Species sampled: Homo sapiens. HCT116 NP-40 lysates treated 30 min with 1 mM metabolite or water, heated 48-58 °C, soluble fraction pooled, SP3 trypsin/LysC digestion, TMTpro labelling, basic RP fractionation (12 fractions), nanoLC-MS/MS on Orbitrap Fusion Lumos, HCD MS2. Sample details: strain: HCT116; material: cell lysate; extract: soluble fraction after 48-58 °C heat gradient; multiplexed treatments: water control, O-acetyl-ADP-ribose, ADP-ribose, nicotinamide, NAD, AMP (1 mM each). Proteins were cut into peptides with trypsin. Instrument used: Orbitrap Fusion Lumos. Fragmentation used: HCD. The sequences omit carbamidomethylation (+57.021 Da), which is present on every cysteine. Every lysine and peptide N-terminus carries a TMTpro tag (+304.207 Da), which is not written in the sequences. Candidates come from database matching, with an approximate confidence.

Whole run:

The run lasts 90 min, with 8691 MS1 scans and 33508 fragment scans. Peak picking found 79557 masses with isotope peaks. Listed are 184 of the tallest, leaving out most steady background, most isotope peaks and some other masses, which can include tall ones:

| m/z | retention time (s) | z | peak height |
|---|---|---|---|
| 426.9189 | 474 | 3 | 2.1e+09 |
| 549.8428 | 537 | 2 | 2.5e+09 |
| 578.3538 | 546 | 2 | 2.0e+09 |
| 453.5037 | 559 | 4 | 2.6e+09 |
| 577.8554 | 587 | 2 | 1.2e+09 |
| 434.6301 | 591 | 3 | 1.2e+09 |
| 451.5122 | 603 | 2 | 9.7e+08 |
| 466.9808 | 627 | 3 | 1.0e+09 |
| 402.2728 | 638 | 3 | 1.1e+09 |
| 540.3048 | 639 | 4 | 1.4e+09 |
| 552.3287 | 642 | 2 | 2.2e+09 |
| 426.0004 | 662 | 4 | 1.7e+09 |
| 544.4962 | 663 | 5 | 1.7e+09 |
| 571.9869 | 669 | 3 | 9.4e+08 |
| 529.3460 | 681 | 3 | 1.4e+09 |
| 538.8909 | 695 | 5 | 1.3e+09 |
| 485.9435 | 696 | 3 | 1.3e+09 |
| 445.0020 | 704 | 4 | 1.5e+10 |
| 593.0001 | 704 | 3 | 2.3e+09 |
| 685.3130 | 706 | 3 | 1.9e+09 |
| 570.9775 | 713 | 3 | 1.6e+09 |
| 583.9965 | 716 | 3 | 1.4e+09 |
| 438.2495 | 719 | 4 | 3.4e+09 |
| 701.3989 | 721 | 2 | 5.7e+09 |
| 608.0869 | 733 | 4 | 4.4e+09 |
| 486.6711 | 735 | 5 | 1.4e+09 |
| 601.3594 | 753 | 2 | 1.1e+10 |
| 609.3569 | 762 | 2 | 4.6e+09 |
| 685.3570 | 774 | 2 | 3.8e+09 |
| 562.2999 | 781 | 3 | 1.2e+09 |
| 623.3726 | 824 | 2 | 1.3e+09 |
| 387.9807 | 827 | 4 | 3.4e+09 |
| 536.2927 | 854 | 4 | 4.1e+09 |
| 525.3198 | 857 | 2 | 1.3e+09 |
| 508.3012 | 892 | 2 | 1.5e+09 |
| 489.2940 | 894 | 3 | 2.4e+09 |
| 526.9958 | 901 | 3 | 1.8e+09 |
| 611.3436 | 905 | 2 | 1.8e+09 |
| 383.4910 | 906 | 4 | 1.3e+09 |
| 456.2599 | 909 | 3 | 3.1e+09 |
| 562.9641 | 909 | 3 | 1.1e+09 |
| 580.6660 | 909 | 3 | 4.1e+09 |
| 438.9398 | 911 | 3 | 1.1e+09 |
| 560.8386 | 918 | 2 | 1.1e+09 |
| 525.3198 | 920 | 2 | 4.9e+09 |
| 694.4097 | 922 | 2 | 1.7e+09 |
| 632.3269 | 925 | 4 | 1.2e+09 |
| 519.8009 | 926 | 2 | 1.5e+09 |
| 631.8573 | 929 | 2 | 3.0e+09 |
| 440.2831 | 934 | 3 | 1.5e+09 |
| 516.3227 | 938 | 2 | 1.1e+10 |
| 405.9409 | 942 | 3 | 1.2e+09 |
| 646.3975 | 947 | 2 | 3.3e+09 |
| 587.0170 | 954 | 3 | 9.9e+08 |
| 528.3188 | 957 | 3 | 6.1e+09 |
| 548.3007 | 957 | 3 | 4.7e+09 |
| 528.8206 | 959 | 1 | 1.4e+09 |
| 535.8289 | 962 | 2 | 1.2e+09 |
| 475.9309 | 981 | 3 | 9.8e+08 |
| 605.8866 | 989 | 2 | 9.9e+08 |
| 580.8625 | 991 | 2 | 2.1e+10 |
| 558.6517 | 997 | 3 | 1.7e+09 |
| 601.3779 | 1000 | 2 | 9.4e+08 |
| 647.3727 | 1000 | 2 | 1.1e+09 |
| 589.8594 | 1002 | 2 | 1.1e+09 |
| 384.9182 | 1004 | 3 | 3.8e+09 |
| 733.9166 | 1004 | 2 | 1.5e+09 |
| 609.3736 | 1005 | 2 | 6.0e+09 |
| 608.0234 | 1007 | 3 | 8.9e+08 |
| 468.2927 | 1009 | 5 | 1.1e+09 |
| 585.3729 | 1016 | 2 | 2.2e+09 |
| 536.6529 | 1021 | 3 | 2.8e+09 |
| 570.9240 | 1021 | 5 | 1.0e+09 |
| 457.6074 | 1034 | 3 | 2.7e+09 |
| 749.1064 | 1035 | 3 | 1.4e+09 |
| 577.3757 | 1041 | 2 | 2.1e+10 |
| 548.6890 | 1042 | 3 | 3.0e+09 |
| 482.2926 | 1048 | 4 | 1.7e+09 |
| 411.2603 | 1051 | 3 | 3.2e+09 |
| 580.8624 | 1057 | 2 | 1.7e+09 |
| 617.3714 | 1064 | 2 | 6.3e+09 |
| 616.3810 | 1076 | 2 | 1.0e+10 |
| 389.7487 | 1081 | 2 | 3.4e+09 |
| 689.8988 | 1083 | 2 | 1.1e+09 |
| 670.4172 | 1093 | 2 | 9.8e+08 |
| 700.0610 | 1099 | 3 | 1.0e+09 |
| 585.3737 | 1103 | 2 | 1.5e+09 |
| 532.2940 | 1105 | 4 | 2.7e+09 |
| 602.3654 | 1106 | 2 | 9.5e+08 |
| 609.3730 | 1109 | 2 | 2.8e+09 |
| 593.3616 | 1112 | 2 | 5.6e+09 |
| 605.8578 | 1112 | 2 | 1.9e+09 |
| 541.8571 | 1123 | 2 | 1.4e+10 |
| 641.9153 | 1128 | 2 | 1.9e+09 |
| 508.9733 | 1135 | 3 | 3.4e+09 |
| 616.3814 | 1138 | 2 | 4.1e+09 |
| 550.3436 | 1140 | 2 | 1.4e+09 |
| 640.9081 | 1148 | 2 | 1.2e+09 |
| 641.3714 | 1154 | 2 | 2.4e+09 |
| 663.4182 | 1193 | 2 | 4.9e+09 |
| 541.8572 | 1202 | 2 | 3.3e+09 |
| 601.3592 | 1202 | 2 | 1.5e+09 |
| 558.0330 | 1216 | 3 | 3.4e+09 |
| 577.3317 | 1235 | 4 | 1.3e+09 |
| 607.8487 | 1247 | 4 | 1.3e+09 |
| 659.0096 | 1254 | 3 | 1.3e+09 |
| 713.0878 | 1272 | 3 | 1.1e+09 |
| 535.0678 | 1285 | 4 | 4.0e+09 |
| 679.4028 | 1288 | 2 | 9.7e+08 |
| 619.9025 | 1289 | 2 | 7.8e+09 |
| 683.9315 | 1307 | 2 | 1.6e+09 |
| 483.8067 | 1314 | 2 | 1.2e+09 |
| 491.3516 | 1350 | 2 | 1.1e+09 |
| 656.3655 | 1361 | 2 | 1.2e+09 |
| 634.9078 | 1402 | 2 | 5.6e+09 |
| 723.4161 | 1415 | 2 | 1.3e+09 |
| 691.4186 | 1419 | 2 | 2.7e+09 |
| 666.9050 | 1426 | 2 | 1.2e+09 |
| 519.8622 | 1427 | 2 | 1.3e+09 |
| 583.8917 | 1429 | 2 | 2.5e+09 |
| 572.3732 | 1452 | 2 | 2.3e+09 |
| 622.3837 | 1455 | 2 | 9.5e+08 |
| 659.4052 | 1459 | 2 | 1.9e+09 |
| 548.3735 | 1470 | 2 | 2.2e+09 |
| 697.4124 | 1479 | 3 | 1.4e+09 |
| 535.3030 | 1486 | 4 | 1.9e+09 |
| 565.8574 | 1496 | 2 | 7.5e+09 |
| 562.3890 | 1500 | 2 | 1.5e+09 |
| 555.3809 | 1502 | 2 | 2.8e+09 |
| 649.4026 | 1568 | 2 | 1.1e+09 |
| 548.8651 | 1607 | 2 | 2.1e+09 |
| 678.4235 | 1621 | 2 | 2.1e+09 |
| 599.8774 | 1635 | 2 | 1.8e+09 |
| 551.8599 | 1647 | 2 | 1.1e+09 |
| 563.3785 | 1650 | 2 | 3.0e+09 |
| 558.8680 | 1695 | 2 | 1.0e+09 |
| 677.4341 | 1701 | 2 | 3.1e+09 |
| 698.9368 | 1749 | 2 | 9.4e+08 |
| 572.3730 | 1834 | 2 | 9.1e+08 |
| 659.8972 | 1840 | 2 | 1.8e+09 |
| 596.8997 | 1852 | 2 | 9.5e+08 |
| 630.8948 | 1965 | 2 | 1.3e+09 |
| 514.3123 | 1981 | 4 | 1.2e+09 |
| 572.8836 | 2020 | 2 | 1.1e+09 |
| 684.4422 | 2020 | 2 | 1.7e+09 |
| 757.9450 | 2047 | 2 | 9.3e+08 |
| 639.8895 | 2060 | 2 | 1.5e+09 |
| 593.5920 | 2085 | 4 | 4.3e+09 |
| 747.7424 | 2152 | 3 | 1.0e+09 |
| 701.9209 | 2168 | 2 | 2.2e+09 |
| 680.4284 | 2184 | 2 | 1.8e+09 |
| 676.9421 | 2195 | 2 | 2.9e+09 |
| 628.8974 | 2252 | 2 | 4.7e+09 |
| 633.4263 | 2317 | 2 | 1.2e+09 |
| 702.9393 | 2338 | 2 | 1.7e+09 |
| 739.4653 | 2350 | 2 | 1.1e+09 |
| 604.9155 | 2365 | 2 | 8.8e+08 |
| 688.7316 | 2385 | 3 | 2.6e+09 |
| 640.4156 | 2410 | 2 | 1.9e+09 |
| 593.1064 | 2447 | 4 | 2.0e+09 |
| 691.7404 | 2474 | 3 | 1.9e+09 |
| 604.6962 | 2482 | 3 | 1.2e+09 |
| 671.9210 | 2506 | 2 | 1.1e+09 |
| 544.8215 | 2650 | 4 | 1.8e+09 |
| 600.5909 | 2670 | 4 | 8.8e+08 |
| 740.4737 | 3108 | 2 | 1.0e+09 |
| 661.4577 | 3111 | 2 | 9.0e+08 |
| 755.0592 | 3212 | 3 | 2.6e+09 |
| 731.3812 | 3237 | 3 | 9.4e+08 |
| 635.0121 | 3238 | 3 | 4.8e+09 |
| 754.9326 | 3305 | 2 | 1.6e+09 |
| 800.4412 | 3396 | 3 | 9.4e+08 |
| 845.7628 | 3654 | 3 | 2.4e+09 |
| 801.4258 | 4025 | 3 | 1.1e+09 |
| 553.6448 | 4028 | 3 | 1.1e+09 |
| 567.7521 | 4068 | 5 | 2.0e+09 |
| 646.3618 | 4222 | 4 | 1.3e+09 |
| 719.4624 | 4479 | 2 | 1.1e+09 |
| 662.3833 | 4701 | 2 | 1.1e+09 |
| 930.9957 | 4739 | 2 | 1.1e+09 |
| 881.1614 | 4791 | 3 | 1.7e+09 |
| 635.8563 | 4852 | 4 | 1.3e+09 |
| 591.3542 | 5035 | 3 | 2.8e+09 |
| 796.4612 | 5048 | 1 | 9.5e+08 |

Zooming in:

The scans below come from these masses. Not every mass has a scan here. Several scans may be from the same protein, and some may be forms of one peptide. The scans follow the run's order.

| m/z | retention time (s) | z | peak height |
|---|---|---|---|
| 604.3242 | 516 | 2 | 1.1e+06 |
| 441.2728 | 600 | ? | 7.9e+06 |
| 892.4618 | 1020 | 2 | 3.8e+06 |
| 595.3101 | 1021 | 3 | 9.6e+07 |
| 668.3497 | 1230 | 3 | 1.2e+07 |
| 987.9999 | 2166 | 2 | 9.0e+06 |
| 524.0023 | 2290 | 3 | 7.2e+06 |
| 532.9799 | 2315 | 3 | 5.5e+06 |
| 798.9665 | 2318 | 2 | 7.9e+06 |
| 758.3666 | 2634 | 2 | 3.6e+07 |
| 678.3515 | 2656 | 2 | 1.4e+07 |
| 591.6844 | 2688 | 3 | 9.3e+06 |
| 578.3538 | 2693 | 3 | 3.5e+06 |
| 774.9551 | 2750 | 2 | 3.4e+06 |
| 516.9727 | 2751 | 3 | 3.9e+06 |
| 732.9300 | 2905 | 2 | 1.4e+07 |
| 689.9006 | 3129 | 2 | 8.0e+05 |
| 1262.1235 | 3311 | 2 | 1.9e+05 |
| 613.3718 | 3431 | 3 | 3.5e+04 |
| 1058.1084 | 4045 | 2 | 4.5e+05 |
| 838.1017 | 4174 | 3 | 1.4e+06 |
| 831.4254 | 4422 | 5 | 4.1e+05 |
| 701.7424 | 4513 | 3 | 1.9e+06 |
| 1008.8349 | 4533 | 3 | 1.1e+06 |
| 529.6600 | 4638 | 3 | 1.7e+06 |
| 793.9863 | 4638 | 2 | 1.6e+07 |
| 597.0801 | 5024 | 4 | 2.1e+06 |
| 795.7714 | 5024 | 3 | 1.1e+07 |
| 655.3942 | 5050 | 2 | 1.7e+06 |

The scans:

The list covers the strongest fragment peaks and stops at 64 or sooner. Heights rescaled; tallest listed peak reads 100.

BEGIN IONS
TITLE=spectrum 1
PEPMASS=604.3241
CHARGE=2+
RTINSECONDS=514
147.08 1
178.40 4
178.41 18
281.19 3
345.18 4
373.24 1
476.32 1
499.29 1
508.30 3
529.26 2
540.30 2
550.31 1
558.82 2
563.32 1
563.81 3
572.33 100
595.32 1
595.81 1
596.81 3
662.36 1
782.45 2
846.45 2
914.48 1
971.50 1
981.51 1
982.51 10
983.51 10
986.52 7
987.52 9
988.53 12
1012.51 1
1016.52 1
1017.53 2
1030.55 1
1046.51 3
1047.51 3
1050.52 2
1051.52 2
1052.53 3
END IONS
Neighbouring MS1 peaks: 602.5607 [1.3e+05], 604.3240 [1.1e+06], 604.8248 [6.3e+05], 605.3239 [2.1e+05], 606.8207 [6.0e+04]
Peptide: AM[Oxidation]RPSPTQ
Estimated confidence: 50%
Other possibilities: something unlisted [50%]
Assignments: precursor-CH4SO^2 = 572.33, y3 = 345.18, y5 = 529.26, b5-NH3 = 846.45, y1 = 147.08, precursor-H2O^2 = 595.32, precursor-NH3^2 = 595.81, b3-NH3 = 662.36

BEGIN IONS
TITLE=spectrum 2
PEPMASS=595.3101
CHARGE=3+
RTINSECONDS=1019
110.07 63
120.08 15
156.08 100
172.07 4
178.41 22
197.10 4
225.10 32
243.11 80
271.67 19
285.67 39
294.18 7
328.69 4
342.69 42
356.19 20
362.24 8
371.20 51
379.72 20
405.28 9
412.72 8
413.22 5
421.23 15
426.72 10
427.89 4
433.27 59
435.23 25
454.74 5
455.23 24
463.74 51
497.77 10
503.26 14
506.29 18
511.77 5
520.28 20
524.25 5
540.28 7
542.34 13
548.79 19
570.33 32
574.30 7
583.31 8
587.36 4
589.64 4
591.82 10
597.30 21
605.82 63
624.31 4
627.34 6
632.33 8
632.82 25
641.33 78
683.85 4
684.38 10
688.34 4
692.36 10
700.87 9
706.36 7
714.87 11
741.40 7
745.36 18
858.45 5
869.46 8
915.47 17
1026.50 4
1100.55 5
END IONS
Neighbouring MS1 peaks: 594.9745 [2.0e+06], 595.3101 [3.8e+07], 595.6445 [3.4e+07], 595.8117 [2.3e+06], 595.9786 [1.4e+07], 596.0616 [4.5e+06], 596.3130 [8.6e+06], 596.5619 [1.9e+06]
Peptide: GAHNGQGLGNAFLSH
Estimated confidence: 99%
Other possibilities: nothing close
Assignments: y1 = 156.08, y2 = 243.11, b11^2 = 641.33, imm. H = 110.07, b10^2 = 605.82, b2 = 433.27, b7^2 = 463.74, b5^2 = 371.20, b4^2 = 342.69, b3^2 = 285.67, b3 = 570.33, y2-H2O = 225.10, b6^2 = 435.23, b11-NH3^2 = 632.82, b7-NH3^2 = 455.23, b10-NH3^2 = 597.30, b8^2 = 520.28, y3 = 356.19, b9^2 = 548.79, y7 = 745.36, y9 = 915.47, imm. F = 120.08, y4 = 503.26, a3 = 542.34, b12^2 = 714.87, b4 = 684.38, b6-NH3^2 = 426.72, a2 = 405.28, b1 = 362.24, b11-H2O^2 = 632.33, b6 = 869.46, y5 = 574.30, b5 = 741.40, b12-NH3^2 = 706.36, b9-NH3^2 = 540.28, y11 = 1100.55, y8 = 858.45, b8-NH3^2 = 511.77, b7-H2O^2 = 454.74, y6 = 688.34, int(NG) = 172.07, y10-NH3 = 1026.50, precursor-NH3^3 = 589.64

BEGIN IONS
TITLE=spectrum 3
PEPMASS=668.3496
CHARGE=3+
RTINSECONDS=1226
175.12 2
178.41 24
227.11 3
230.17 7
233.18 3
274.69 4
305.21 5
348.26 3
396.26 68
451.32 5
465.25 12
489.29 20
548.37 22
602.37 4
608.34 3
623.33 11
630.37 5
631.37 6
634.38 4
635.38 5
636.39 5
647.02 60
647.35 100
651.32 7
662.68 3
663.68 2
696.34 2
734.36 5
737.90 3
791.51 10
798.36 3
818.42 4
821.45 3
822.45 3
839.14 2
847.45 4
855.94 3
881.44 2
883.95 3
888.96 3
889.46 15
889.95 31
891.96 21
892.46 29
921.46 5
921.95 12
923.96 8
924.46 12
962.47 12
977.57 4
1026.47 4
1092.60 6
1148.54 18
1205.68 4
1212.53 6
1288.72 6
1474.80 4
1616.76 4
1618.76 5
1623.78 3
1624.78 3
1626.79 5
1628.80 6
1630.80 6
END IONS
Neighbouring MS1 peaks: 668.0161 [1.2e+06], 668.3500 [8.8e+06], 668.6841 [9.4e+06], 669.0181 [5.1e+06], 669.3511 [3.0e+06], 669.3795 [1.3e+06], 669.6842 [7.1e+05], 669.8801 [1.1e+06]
Peptide: CWM[Oxidation]IDADSRPK
Estimated confidence: 99%
Other possibilities: nothing close
Assignments: precursor-CH4SO^3 M+1 = 647.35, y4^2 = 396.26, precursor-CH4SO^3 = 647.02, y2 = 548.37, y6^2 = 489.29, b7-CH4SO = 1148.54, b5-CH4SO = 962.47, b1 = 465.25, a2 = 623.33, y4 = 791.51, b2 = 651.32, b7 = 1212.53, y9-CH4SO = 1288.72, y7 = 1092.60, b3-CH4SO = 734.36, intact tag = 305.21, y1 = 451.32, y6 = 977.57, y2^2 = 274.69, y10-CH4SO = 1474.80, b5 = 1026.47, b4-CH4SO = 847.45, y8 = 1205.68, b3 = 798.36

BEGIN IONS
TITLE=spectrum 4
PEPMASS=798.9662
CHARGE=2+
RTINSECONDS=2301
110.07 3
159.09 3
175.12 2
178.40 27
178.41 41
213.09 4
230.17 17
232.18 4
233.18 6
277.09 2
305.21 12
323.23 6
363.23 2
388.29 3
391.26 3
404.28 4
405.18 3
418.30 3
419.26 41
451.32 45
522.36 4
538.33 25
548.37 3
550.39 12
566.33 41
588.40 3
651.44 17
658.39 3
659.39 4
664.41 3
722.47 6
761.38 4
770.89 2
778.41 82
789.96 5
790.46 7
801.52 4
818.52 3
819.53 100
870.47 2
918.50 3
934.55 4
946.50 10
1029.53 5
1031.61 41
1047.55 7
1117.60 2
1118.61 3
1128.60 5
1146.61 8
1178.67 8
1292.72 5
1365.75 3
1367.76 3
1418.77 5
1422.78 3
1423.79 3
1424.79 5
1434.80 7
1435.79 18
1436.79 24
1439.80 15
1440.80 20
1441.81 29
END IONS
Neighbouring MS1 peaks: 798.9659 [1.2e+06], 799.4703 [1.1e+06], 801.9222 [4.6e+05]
Peptide: NFPDPATVK
Estimated confidence: 99%
Other possibilities: nothing close
Assignments: y5 = 819.53, b4 = 778.41, y1 = 451.32, b1 = 419.26, b2 = 566.33, y7 = 1031.61, a2 = 538.33, y3 = 651.44, intact tag = 305.21, y2 = 550.39, b6 = 946.50, y8 = 1178.67, b8 = 1146.61, precursor-NH3^2 = 790.46, b7 = 1047.55, y4 = 722.47, b7-H2O = 1029.53, b8-H2O = 1128.60, precursor-H2O^2 = 789.96, b4-NH3 = 761.38, y6 = 934.55, int(PD) = 213.09, y5-H2O = 801.52, a6 = 918.50, a1 = 391.26

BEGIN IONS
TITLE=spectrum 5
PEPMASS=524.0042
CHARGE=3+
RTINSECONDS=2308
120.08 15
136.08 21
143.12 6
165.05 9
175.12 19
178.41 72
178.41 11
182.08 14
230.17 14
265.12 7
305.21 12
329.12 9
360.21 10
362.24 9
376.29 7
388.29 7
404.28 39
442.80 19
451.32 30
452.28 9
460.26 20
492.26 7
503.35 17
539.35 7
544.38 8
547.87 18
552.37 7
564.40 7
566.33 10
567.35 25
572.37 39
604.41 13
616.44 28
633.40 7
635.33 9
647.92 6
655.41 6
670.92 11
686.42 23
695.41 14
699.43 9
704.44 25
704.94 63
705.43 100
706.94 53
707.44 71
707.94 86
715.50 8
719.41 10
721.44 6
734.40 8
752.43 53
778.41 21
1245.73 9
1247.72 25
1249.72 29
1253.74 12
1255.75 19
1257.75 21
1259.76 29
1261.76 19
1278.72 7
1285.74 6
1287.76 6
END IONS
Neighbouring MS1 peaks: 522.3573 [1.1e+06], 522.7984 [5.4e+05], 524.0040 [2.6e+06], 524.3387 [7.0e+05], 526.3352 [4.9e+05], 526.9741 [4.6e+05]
Peptide: FKPILSTR
Estimated confidence: 80%
Other possibilities: something unlisted [20%]
Assignments: y6 = 686.42, y1 = 175.12, b2^2 = 442.80, b4^2 = 547.87, imm. F = 120.08, b5^2 = 604.41, intact tag = 305.21, b1 = 452.28, b4-NH3^2 = 539.35, b6^2 = 647.92

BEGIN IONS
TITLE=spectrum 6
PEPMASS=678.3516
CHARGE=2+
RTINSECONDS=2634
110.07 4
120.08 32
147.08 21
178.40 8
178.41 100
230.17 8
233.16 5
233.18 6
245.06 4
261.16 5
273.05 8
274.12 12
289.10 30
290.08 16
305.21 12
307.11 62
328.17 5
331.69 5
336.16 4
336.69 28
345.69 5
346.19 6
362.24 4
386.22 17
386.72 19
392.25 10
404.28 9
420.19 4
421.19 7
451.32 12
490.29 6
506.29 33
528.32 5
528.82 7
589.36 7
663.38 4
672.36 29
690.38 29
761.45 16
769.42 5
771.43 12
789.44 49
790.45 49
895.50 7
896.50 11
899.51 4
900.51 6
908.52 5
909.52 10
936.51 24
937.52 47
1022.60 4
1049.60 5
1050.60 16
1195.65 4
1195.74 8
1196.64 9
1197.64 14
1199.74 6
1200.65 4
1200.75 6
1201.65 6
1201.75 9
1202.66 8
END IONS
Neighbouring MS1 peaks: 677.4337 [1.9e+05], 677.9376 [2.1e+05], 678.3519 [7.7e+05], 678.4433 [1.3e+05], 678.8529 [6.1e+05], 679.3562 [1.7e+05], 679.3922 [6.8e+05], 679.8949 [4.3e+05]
Peptide: SNPSVFLCQ
Estimated confidence: 99%
Other possibilities: nothing close
Assignments: y2 = 307.11, b5 M+1 = 790.45, b5 = 789.44, b2 = 506.29, imm. F = 120.08, y2-H2O = 289.10, b4 = 690.38, b4-H2O = 672.36, b6 = 936.51, y1 = 147.08, a5 = 761.45, y2-NH3 = 290.08, intact tag = 305.21, b5-H2O = 771.43, b1 = 392.25, int(FLC) = 421.19, b7 = 1049.60, a6 = 908.52, y3 = 420.19

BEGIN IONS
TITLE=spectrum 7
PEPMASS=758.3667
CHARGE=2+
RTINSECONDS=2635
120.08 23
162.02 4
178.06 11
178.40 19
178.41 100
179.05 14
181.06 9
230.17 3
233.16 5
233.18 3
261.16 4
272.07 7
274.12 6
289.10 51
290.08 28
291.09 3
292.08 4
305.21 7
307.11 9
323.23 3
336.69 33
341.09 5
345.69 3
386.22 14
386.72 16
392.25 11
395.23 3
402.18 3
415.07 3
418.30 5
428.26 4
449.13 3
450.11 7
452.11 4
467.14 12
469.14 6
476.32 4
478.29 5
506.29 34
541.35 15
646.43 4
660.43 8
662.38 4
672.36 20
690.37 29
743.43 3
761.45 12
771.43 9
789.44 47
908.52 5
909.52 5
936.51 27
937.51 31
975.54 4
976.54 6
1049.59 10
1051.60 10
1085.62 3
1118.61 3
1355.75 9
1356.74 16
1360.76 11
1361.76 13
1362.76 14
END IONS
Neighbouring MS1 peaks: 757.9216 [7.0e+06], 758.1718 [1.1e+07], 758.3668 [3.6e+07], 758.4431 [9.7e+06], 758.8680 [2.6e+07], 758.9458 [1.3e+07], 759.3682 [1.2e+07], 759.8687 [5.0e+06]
Relative to scan 6, the neutral mass is about 160.03 Da heavier. Shared peaks include that scan's b1, b2, b4, b5, b6 and b7. Moved by the same mass: scan 6's y1 to 307.11 (y2 here), y2 to 467.14 (y3 here).
Peptide: SNPSVFLCQC
Estimated confidence: 99%
Other possibilities: nothing close
Assignments: y2-H2O = 289.10, b5 = 789.44, b2 = 506.29, b6 M+1 = 937.51, b4 = 690.37, y2-NH3 = 290.08, b6 = 936.51, imm. F = 120.08, b4-H2O = 672.36, y1 = 179.05, a5 = 761.45, y3 = 467.14, b1 = 392.25, b7 = 1049.59, b5-H2O = 771.43, y2 = 307.11, intact tag = 305.21, y3-NH3 = 450.11, a2 = 478.29, a6 = 908.52, a4 = 662.38, y3-H2O = 449.13, int(LCQ) = 402.18

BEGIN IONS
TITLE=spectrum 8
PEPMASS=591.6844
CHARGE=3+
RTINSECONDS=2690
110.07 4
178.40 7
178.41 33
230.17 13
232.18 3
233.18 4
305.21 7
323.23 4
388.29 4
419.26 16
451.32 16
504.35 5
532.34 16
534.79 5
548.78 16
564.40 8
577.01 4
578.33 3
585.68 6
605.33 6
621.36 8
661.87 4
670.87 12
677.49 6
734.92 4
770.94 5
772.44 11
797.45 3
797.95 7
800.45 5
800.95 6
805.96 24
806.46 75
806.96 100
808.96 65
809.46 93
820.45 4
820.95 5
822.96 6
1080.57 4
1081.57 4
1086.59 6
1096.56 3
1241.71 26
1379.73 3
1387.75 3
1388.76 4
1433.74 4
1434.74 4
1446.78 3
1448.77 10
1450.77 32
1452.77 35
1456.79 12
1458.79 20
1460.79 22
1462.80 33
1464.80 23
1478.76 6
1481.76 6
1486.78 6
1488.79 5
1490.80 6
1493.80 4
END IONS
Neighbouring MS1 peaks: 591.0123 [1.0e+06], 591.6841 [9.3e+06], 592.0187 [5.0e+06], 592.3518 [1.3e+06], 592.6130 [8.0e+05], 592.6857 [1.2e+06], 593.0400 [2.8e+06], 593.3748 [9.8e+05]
Peptide: NIPQSTEILK + a sodium ion in place of a proton (+21.982 Da) (site open)
Estimated confidence: 40%
Other possibilities: something unlisted [60%]
Assignments: y8 = 1241.71, b1 = 419.26, y1 = 451.32, b2 = 532.34, y8^2 = 621.36, y2 = 564.40, intact tag = 305.21, precursor-H2O^3 = 585.68, y3 = 677.49, a2 = 504.35, b7 = 1096.56

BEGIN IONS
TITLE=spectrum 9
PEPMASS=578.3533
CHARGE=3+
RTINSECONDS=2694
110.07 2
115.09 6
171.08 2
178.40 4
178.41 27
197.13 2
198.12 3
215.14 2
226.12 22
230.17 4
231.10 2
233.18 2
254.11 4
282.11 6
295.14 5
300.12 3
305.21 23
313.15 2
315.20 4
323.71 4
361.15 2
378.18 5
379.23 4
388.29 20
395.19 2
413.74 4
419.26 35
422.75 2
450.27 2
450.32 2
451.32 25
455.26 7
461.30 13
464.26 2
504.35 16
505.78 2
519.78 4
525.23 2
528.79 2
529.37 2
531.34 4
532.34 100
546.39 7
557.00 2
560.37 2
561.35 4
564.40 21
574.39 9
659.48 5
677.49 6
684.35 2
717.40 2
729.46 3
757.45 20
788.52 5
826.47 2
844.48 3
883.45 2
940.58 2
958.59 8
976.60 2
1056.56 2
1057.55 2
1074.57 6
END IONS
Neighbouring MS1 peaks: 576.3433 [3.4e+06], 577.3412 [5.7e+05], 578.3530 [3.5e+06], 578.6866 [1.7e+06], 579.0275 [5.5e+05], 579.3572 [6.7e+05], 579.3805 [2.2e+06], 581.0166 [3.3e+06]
Peptide: NIPQST[Dehydrated]EILK
Estimated confidence: 60%
Other possibilities: NIPQSTE[Dehydrated]ILK [25%]; something unlisted [15%]
Too few site-determining ions to place the modification firmly.
Assignments (top candidate): b2 = 532.34, b1 = 419.26, y1 = 451.32, intact tag = 305.21, int(PQ) = 226.12, y2 = 564.40, b4 = 757.45, a2 = 504.35, y6-H2O = 958.59, y2-H2O = 546.39, int(ST[Dehydrated]E-H2O) = 282.11, y3 = 677.49, y3-H2O = 659.48, int(PQS-H2O) = 295.14, y4-H2O = 788.52, int(ST[Dehydrated]E) = 300.12, a4 = 729.46, b5 = 844.48, int(PQ-CO) = 198.12, b5-H2O = 826.47, int(PQST[Dehydrated]E) = 525.23, y6 = 976.60, int(PQS) = 313.15, b7 = 1056.56, int(ST[Dehydrated]) = 171.08

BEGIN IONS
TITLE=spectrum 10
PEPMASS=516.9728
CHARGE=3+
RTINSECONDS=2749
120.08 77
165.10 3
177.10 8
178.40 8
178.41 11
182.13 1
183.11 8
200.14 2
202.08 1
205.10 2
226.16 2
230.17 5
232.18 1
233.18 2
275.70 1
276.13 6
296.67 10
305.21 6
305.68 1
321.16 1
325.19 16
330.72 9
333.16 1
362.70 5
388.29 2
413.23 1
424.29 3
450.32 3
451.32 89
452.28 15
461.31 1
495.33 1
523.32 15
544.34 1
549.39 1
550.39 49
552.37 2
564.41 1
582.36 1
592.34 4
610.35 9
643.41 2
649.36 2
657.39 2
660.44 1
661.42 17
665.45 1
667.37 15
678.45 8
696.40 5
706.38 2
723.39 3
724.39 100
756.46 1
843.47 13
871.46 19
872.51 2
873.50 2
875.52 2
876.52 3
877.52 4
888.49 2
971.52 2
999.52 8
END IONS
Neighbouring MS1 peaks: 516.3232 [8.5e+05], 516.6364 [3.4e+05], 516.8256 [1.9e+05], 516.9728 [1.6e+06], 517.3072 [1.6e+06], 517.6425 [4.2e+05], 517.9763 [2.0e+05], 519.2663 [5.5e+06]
Peptide: FASGGFQVK
Estimated confidence: 99%
Other possibilities: nothing close
Assignments: b5 = 724.39, y1 = 451.32, imm. F = 120.08, y2 = 550.39, b6 = 871.46, y3-NH3 = 661.42, b1 = 452.28, b4 = 667.37, b2 = 523.32, a6 = 843.47, b3 = 610.35, int(GF-CO) = 177.10, y3 = 678.45, b7 = 999.52, int(FQ) = 276.13, intact tag = 305.21, a5 = 696.40, b3-H2O = 592.34, a1 = 424.29, b5-H2O = 706.38, b4-H2O = 649.36, a7 = 971.52, y1^2 = 226.16, int(GF) = 205.10, int(SGG) = 202.08, y3-H2O = 660.44, y2^2 = 275.70, int(GFQ) = 333.16, a3 = 582.36, a2 = 495.33

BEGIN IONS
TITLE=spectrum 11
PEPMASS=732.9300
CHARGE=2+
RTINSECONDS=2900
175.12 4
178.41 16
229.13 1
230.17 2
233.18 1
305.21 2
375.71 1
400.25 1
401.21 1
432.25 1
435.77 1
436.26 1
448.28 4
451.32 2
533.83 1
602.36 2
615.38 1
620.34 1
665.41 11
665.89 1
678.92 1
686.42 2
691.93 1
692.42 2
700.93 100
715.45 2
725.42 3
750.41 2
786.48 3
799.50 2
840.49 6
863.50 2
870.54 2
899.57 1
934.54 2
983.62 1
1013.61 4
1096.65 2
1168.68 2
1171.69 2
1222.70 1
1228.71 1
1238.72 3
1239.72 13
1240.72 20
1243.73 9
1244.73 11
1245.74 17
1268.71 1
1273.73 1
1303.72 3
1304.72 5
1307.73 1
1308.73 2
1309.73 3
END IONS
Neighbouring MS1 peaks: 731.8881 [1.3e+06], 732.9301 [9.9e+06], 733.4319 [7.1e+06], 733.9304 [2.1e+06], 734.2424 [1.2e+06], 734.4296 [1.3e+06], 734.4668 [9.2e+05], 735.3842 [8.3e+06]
Peptide: M[Oxidation]NLAIALTAAR
Estimated confidence: 90%
Other possibilities: nothing close
Assignments: precursor-CH4SO^2 = 700.93, y10 = 1013.61, y1 = 175.12, y8 = 786.48, b4 = 750.41, b4-CH4SO = 686.42, b6-CH4SO = 870.54, b5-CH4SO = 799.50, b6 = 934.54, y6 = 602.36, intact tag = 305.21, b5 = 863.50, y7 = 715.45, y9 = 899.57, y4-NH3 = 401.21, b7-CH4SO = 983.62, y2-NH3 = 229.13, b3-CH4SO = 615.38

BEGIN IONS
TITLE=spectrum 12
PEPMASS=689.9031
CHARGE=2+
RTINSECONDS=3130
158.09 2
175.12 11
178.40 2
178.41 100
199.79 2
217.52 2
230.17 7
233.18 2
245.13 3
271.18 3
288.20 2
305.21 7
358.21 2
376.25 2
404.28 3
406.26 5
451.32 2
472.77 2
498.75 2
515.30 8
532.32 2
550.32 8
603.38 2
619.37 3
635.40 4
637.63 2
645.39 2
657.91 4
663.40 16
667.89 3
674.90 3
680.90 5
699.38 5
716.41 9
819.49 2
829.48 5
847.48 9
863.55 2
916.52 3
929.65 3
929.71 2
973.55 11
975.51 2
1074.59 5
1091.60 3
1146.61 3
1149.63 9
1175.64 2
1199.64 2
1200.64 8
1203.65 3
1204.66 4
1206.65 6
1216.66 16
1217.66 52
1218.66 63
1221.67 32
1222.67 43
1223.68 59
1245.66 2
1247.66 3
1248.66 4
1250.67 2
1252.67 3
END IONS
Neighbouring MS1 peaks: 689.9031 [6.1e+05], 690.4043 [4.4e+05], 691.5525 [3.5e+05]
Peptide: TGSLPSPFLR
Estimated confidence: 99%
Other possibilities: nothing close
Assignments: b4 = 663.40, y1 = 175.12, y9 = 973.55, b6 = 847.48, y6 = 716.41, y4-NH3 = 515.30, b3 = 550.32, intact tag = 305.21, precursor-H2O^2 = 680.90, y6-NH3 = 699.38, b1 = 406.26, a4 = 635.40, b8 = 1091.60, y2-NH3 = 271.18, y8 = 916.52, y4 = 532.32, a6 = 819.49, y2 = 288.20, b4-H2O = 645.39, y1-NH3 = 158.09

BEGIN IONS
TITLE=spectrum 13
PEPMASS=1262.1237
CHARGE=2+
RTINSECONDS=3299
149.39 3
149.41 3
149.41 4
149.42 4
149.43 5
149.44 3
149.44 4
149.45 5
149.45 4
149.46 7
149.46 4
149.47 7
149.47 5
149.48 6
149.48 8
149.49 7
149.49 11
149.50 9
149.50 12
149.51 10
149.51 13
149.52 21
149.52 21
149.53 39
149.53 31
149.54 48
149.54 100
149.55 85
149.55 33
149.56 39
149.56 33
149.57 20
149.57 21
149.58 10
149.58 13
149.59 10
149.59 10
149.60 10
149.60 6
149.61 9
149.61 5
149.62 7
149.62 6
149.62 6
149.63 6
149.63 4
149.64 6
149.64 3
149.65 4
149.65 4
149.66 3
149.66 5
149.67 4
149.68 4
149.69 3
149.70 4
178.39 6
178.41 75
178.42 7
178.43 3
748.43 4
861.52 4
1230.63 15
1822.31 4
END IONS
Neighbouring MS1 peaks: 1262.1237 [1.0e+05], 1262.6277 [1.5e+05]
Peptide: GCLLIAEM[Oxidation]SSTGSLATGDYTR
Estimated confidence: 60%
Other possibilities: something unlisted [40%]
Assignments: b4 = 748.43, b5 = 861.52

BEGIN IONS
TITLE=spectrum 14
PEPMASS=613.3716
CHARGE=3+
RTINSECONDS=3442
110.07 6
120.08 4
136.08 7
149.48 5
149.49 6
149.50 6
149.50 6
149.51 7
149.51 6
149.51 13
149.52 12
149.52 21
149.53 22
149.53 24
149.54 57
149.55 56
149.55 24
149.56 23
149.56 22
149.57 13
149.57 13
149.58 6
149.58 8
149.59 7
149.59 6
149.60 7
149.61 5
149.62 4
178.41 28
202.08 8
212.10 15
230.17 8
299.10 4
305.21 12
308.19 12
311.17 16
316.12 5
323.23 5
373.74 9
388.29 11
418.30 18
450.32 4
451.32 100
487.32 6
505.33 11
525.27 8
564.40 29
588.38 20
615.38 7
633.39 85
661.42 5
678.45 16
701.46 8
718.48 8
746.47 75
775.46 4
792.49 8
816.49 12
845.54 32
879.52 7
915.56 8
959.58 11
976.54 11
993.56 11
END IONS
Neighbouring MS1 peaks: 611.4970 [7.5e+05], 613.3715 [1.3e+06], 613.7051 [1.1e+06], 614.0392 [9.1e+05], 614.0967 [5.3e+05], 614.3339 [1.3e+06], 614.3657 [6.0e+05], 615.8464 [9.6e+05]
Peptide: LSQLVNSNNLK
Estimated confidence: 99%
Other possibilities: nothing close
Assignments: y1 = 451.32, b3 = 633.39, b4 = 746.47, b5 = 845.54, y2 = 564.40, b1 = 418.30, y3 = 678.45, intact tag = 305.21, b2 = 505.33, y6 = 993.56, y6-NH3 = 976.54, b6 = 959.58, a4 = 718.48, y4 = 792.49, int(NS) = 202.08, b3-H2O = 615.38, y5 = 879.52, b2-H2O = 487.32, y3-NH3 = 661.42, int(NSN) = 316.12, y4-NH3 = 775.46

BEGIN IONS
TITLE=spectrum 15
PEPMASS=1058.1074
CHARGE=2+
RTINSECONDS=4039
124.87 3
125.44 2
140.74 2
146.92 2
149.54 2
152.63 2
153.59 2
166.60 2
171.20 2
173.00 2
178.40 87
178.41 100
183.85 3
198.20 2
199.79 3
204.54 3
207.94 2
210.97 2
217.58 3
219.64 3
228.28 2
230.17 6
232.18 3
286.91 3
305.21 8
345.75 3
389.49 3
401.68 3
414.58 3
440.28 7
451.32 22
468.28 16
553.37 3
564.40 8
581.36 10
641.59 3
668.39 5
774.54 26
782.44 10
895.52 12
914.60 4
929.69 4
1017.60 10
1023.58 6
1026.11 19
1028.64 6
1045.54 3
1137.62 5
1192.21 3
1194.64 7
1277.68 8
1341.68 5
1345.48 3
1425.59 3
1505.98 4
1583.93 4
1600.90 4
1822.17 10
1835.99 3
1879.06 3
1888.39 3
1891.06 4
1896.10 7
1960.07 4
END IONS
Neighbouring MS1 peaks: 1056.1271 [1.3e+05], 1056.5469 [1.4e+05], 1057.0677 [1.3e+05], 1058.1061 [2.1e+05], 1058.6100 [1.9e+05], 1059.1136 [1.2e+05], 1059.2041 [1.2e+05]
Peptide: YLSNLQNGM[Oxidation]PLLK
Estimated confidence: 99%
Other possibilities: nothing close
Assignments: y4 = 774.54, y1 = 451.32, precursor-CH4SO^2 = 1026.11, b1 = 468.28, b5 = 895.52, b4 = 782.44, b2 = 581.36, b9-CH4SO = 1277.68, intact tag = 305.21, y2 = 564.40, a1 = 440.28, b8 = 1194.64, b6 = 1023.58, y7-CH4SO = 1028.64, b9 = 1341.68, b3 = 668.39, b7 = 1137.62, b12-CH4SO = 1600.90, y6-CH4SO = 914.60, a2 = 553.37

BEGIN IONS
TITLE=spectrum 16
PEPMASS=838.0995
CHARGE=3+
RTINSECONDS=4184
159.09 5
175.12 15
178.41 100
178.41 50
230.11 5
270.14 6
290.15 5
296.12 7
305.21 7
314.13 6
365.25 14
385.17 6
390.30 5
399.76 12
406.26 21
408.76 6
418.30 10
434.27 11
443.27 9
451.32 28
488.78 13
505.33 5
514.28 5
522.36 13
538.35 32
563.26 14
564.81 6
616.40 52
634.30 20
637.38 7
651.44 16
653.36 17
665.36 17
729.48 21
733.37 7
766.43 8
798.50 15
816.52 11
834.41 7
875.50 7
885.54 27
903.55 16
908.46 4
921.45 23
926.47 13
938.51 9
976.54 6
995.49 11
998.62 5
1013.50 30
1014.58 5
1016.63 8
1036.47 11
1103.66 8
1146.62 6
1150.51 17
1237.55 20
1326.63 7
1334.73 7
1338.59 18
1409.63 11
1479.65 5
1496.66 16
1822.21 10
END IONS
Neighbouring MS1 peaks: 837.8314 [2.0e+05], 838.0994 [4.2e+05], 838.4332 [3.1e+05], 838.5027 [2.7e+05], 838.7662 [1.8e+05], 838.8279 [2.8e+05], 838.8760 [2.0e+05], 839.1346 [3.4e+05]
Peptide: TPLLSSLSATSNN[Deamidated]STVACIDR
Estimated confidence: 98%
Other possibilities: nothing close
Assignments: b3 = 616.40, b6-H2O = 885.54, y8 = 921.45, b4 = 729.48, b1 = 406.26, y5 = 634.30, y11 = 1237.55, y12 = 1338.59, y10 = 1150.51, b6 = 903.55, y14 = 1496.66, y1 = 175.12, b5-H2O = 798.50, y4 = 563.26, b5 = 816.52, y13 = 1409.63, y9 = 1036.47, b7 = 1016.63, b8 = 1103.66, y7 = 834.41, y6 = 733.37, intact tag = 305.21, b7-H2O = 998.62, y2 = 290.15

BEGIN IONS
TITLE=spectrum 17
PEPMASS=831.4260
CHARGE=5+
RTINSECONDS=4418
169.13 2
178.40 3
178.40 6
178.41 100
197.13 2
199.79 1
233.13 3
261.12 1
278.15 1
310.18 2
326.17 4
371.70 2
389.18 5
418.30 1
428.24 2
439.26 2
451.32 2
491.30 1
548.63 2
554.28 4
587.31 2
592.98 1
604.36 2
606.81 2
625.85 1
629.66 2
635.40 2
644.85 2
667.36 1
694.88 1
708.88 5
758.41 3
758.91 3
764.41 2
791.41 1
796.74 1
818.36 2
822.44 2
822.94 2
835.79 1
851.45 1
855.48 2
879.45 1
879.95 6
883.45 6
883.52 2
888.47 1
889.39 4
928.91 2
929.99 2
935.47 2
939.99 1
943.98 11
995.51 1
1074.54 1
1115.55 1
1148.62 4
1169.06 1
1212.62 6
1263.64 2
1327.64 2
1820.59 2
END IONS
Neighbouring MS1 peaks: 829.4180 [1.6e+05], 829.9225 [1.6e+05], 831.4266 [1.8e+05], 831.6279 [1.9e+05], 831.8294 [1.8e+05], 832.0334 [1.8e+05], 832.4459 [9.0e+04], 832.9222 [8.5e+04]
Peptide: WHNLPAHQGAVQDQPYQLPVEIDPLIASNTGM[Oxidation]HR
Estimated confidence: 90%
Other possibilities: nothing close
Assignments: b14^2 = 943.98, b13^2 = 879.95, y16^2 = 883.45, y11 = 1212.62, int(QPY) = 389.18, b10^2 = 708.88, int(PVEID) = 554.28, y8 = 889.39, y11-CH4SO = 1148.62, int(PVE) = 326.17, b11^2 M+1 = 758.91, b11^2 = 758.41, y12 = 1327.64, y7 = 818.36, b12^2 M+1 = 822.94, b12^2 = 822.44, b14^3 = 629.66, b4 = 855.48, b4^2 = 428.24, y12-CH4SO = 1263.64, b3^2 = 371.70, b14-NH3^2 = 935.47, int(LPVE) = 439.26, b12^3 = 548.63, b8^2 = 644.85, y11^2 = 606.81, y16-CH4SO^2 = 851.45, y18-NH3^2 = 995.51, y10 = 1115.55, b1 = 491.30, b18^3 = 796.74, y17^2 = 939.99

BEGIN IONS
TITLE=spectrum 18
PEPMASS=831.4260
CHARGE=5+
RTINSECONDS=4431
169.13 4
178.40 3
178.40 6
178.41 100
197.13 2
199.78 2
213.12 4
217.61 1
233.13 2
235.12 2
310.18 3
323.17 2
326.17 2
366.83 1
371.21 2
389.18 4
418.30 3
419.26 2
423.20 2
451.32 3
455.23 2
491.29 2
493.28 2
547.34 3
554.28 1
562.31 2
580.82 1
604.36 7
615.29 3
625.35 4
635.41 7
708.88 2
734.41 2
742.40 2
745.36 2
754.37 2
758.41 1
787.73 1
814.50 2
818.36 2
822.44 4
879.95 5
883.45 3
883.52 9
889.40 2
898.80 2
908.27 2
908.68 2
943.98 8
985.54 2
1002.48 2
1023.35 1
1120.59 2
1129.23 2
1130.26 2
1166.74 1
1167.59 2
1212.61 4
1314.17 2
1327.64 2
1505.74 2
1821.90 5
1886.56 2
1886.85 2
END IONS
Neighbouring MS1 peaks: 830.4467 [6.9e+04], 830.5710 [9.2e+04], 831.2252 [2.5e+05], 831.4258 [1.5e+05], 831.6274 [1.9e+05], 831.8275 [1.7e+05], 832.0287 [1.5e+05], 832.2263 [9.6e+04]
Same precursor as scan 17 and at about the same time. Recurring here: scan 17's b12^2, b13^2, b14^2, y7, y8, y11, y12 and y16^2.
Peptide: WHNLPAHQGAVQDQPYQLPVEIDPLIASNTGM[Oxidation]HR
Estimated confidence: 90%
Other possibilities: nothing close
Assignments: b14^2 = 943.98, b13^2 = 879.95, y11 = 1212.61, b12^2 = 822.44, y16^2 = 883.45, b10^2 = 708.88, y8 = 889.40, b1 = 491.29, y12 = 1327.64, y9 = 1002.48, b3 = 742.40, y7 = 818.36, b7^2 = 580.82, b11^2 = 758.41

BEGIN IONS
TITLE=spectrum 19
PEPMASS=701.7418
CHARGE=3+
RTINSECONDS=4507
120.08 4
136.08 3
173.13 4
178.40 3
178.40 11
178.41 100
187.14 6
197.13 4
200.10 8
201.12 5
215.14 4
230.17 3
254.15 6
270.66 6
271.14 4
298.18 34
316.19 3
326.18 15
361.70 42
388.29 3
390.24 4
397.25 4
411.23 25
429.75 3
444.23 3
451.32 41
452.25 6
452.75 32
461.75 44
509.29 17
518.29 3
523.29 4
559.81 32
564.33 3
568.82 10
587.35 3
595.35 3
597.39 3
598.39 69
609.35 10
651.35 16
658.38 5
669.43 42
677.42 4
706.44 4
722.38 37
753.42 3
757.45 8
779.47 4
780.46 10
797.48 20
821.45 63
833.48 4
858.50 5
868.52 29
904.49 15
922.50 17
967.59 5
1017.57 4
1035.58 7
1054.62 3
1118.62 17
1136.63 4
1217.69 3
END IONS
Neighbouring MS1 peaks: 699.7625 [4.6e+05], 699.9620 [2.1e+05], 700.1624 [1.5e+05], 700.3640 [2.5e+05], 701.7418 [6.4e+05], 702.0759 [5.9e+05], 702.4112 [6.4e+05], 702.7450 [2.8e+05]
Peptide: M[Oxidation]AQAVTLTVAQAFK
Estimated confidence: 99%
Other possibilities: nothing close
Assignments: y2 = 598.39, b5 = 821.45, y3 = 669.43, y1 = 451.32, b4 = 722.38, int(TLT-H2O) = 298.18, y5 = 868.52, y4 = 797.48, b6 = 922.50, b8-H2O = 1118.62, b3 = 651.35, b6-H2O = 904.49, y4-NH3 = 780.46, b5-CH4SO = 757.45, int(AQ) = 200.10, b7 = 1035.58, b1 = 452.25, int(TL-CO) = 187.14, int(VT) = 201.12, b4-CH4SO = 658.38, y6 = 967.59, b6-CH4SO = 858.50, y4-H2O = 779.47, b8 = 1136.63, int(AQA) = 271.14, int(VT-CO) = 173.13, imm. F = 120.08, b7-H2O = 1017.57, int(TL-H2O) = 197.13, int(TL) = 215.14, b2 = 523.29, int(TLT) = 316.19, b9-H2O = 1217.69, b3-CH4SO = 587.35

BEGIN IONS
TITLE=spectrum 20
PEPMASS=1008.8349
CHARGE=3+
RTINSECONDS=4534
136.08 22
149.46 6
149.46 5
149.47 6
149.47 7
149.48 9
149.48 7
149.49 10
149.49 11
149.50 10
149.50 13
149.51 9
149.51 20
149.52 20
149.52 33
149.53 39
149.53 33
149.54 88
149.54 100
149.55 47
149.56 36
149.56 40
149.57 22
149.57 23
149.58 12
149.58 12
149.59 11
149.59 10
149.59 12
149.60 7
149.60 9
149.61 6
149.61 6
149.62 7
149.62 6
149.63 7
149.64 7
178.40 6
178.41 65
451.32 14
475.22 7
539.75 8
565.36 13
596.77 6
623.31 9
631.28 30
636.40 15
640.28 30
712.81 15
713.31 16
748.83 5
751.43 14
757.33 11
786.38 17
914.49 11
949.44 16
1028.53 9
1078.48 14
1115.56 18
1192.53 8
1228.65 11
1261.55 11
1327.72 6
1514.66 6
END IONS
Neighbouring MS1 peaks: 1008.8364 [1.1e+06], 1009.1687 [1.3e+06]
Peptide: GNM[Oxidation]YYENSYALAVLSNYDANK
Estimated confidence: 99%
Other possibilities: nothing close
Assignments: imm. Y = 136.08, y7 = 1115.56, b4 = 786.38, b5 = 949.44, y3 = 636.40, y1 = 451.32, b6 = 1078.48, y4 = 751.43, y2 = 565.36, y5 = 914.49, y8 = 1228.65, b8-H2O = 1261.55, y6 = 1028.53, b3 = 623.31, b7 = 1192.53, y9 = 1327.72

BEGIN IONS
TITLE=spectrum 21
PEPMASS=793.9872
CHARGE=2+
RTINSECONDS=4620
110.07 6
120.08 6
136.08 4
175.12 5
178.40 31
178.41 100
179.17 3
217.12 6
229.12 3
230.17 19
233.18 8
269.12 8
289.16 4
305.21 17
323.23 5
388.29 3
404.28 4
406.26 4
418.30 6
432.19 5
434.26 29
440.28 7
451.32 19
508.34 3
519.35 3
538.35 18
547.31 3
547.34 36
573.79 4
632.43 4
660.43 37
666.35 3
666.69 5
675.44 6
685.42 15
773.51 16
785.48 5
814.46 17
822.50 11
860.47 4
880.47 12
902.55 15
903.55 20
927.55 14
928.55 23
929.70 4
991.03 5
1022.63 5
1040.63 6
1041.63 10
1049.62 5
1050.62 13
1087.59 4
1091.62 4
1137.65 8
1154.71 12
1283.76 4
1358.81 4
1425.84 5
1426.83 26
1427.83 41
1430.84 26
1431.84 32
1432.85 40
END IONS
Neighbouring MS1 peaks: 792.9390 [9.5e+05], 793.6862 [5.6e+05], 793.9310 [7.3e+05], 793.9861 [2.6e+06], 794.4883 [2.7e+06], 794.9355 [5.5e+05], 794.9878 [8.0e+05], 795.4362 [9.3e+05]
Peptide: ELIIEFSK
Estimated confidence: 99%
Other possibilities: nothing close
Assignments: b3 = 660.43, b2 = 547.34, b1 = 434.26, y1 = 451.32, y2 = 538.35, y4 = 814.46, intact tag = 305.21, b4 = 773.51, y3 = 685.42, b5 = 902.55, y5 = 927.55, imm. F = 120.08, y6 = 1040.63, y6-H2O = 1022.63, b6 = 1049.62, a3 = 632.43, a1 = 406.26, a2 = 519.35

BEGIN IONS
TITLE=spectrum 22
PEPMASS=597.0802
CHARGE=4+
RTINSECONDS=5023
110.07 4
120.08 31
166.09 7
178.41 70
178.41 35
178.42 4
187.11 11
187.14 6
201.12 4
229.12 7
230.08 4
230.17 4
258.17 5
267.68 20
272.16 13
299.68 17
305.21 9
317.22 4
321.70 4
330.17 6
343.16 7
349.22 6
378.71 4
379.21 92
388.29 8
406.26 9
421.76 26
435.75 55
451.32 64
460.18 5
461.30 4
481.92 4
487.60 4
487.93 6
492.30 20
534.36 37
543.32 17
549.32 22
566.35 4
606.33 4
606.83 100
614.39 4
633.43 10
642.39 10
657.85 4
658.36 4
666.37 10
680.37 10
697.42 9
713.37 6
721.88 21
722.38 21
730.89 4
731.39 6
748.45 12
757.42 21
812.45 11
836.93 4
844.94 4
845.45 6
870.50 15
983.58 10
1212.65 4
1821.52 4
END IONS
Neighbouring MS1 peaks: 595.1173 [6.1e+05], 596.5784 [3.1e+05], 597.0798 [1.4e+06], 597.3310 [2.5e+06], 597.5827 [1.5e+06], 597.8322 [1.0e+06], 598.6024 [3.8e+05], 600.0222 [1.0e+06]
Peptide: THVDILNDFTLDVM[Oxidation]K
Estimated confidence: 99%
Other possibilities: nothing close
Assignments: b8^2 = 606.83, b4^2 = 379.21, y1 = 451.32, b5^2 = 435.75, y2-CH4SO = 534.36, imm. F = 120.08, b7^2 = 549.32, b10-H2O^2 M+1 = 722.38, b4 = 757.42, b10-H2O^2 = 721.88, b6^2 = 492.30, y2-CH4SO^2 = 267.68, y2^2 = 299.68, b2 = 543.32, b5 = 870.50, b2^2 = 272.16, y4-CH4SO = 748.45, y4 = 812.45, b6 = 983.58, b9^2 = 680.37, b3 = 642.39, y3-CH4SO = 633.43, intact tag = 305.21, y3 = 697.42, b1 = 406.26, int(LND) = 343.16, int(DI) = 229.12, y3^2 = 349.22, int(TLD) = 330.17, b10^2 M+1 = 731.39, b12^2 M+1 = 845.45, b3^2 = 321.70, b8 = 1212.65, int(ND) = 230.08, int(DI-CO) = 201.12, b10^2 = 730.89, b12^2 = 844.94, y3-CH4SO^2 = 317.22, a3 = 614.39, imm. H = 110.07

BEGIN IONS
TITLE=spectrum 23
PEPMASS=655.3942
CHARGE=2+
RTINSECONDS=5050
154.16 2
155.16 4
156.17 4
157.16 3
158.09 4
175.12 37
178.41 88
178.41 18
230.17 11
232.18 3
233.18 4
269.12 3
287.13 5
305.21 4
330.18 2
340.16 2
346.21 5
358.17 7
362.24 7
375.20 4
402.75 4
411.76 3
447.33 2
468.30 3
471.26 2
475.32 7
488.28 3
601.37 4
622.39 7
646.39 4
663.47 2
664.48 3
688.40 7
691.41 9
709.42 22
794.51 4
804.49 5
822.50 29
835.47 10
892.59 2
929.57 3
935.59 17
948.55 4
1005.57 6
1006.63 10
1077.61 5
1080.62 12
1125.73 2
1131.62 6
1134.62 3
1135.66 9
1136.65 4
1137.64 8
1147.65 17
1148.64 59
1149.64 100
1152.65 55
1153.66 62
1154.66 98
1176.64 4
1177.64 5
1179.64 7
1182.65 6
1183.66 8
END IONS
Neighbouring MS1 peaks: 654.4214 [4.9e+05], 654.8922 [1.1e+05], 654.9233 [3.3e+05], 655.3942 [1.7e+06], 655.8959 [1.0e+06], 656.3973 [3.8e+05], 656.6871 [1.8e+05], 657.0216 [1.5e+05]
Peptide: GLFSLLAER
Estimated confidence: 99%
Other possibilities: nothing close
Assignments: y1 = 175.12, b5 = 822.50, b4 = 709.42, b6 = 935.59, y7 = 835.47, b7 = 1006.63, b4-H2O = 691.41, b8 = 1135.66, b3 = 622.39, b1 = 362.24, y3-NH3 = 358.17, b2 = 475.32, y6 = 688.40, b5-H2O = 804.49, y2-NH3 = 287.13, y8 = 948.55, precursor-H2O^2 = 646.39, a5 = 794.51, y1-NH3 = 158.09, intact tag = 305.21, y5 = 601.37, y3 = 375.20, y4 = 488.28, a2 = 447.33, y4-NH3 = 471.26

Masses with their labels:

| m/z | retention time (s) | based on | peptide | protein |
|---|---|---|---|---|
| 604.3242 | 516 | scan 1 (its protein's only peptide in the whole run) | AM[Oxidation]RPSPTQ (only a guess) | SEC14L4, if the peptide is right (rests on one peptide) |
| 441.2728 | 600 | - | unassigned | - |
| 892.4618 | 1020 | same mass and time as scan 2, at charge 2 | GAHNGQGLGNAFLSH | OLA1 |
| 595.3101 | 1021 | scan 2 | GAHNGQGLGNAFLSH | OLA1 |
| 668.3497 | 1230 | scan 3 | CWM[Oxidation]IDADSRPK | EGFR (or a close relative) |
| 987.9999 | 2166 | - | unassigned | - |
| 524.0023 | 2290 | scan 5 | FKPILSTR (uncertain) | PSMG1, if the peptide is right |
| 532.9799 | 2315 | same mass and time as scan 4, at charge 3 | NFPDPATVK | LRBA |
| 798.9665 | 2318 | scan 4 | NFPDPATVK | LRBA |
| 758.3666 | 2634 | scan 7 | SNPSVFLCQC | PSMG1 |
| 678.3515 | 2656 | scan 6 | SNPSVFLCQ | PSMG1 |
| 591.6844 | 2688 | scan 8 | NIPQSTEILK + a sodium ion in place of a proton (+21.982 Da) (site open) (only a guess) | PSMG1, if the peptide is right |
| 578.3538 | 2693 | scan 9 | NIPQST[Dehydrated]EILK (uncertain) | PSMG1, if the peptide is right |
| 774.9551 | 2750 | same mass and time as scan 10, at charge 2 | FASGGFQVK | CRYL1 |
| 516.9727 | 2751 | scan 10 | FASGGFQVK | CRYL1 |
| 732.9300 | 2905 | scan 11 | M[Oxidation]NLAIALTAAR | GPD2 |
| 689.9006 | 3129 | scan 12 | TGSLPSPFLR | PSMG1 |
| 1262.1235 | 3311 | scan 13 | GCLLIAEM[Oxidation]SSTGSLATGDYTR (uncertain) | UMPS, if the peptide is right |
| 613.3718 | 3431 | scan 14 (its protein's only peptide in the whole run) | LSQLVNSNNLK | CPA4 (rests on one peptide) |
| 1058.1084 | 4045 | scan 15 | YLSNLQNGM[Oxidation]PLLK | LRBA |
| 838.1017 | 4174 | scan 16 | TPLLSSLSATSNN[Deamidated]STVACIDR | EGFR |
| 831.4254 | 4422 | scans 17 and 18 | WHNLPAHQGAVQDQPYQLPVEIDPLIASNTGM[Oxidation]HR | LRBA |
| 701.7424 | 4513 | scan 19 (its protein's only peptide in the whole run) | M[Oxidation]AQAVTLTVAQAFK | LDLRAP1 (rests on one peptide) |
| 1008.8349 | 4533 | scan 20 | GNM[Oxidation]YYENSYALAVLSNYDANK | EGFR |
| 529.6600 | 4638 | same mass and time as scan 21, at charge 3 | ELIIEFSK | EGFR |
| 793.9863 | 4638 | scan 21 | ELIIEFSK | EGFR |
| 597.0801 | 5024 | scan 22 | THVDILNDFTLDVM[Oxidation]K | UMPS |
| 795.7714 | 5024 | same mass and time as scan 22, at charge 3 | THVDILNDFTLDVM[Oxidation]K | UMPS |
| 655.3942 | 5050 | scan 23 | GLFSLLAER | LRBA |

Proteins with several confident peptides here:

- Scans 3, 16, 20 and 21: 4 peptides of Epidermal growth factor receptor (EGFR, P00533). These scans cover residues 109-129, 950-960, 963-970 and 1032-1052 of its 1210 residues. 1 of the peptides could also come from a close relative.
- Scans 4, 15, 17, 18 and 23: 4 peptides of Lipopolysaccharide-responsive and beige-like anchor protein (LRBA, P50851). These scans cover residues 554-566, 763-771, 2166-2174 and 2550-2583 of its 2863 residues.
- Scans 6, 7 and 12: 3 peptides of Proteasome assembly chaperone 1 (PSMG1, O95456). These scans cover residues 128-137 and 181-190 of its 288 residues. Scans 5, 8 and 9 may belong here too.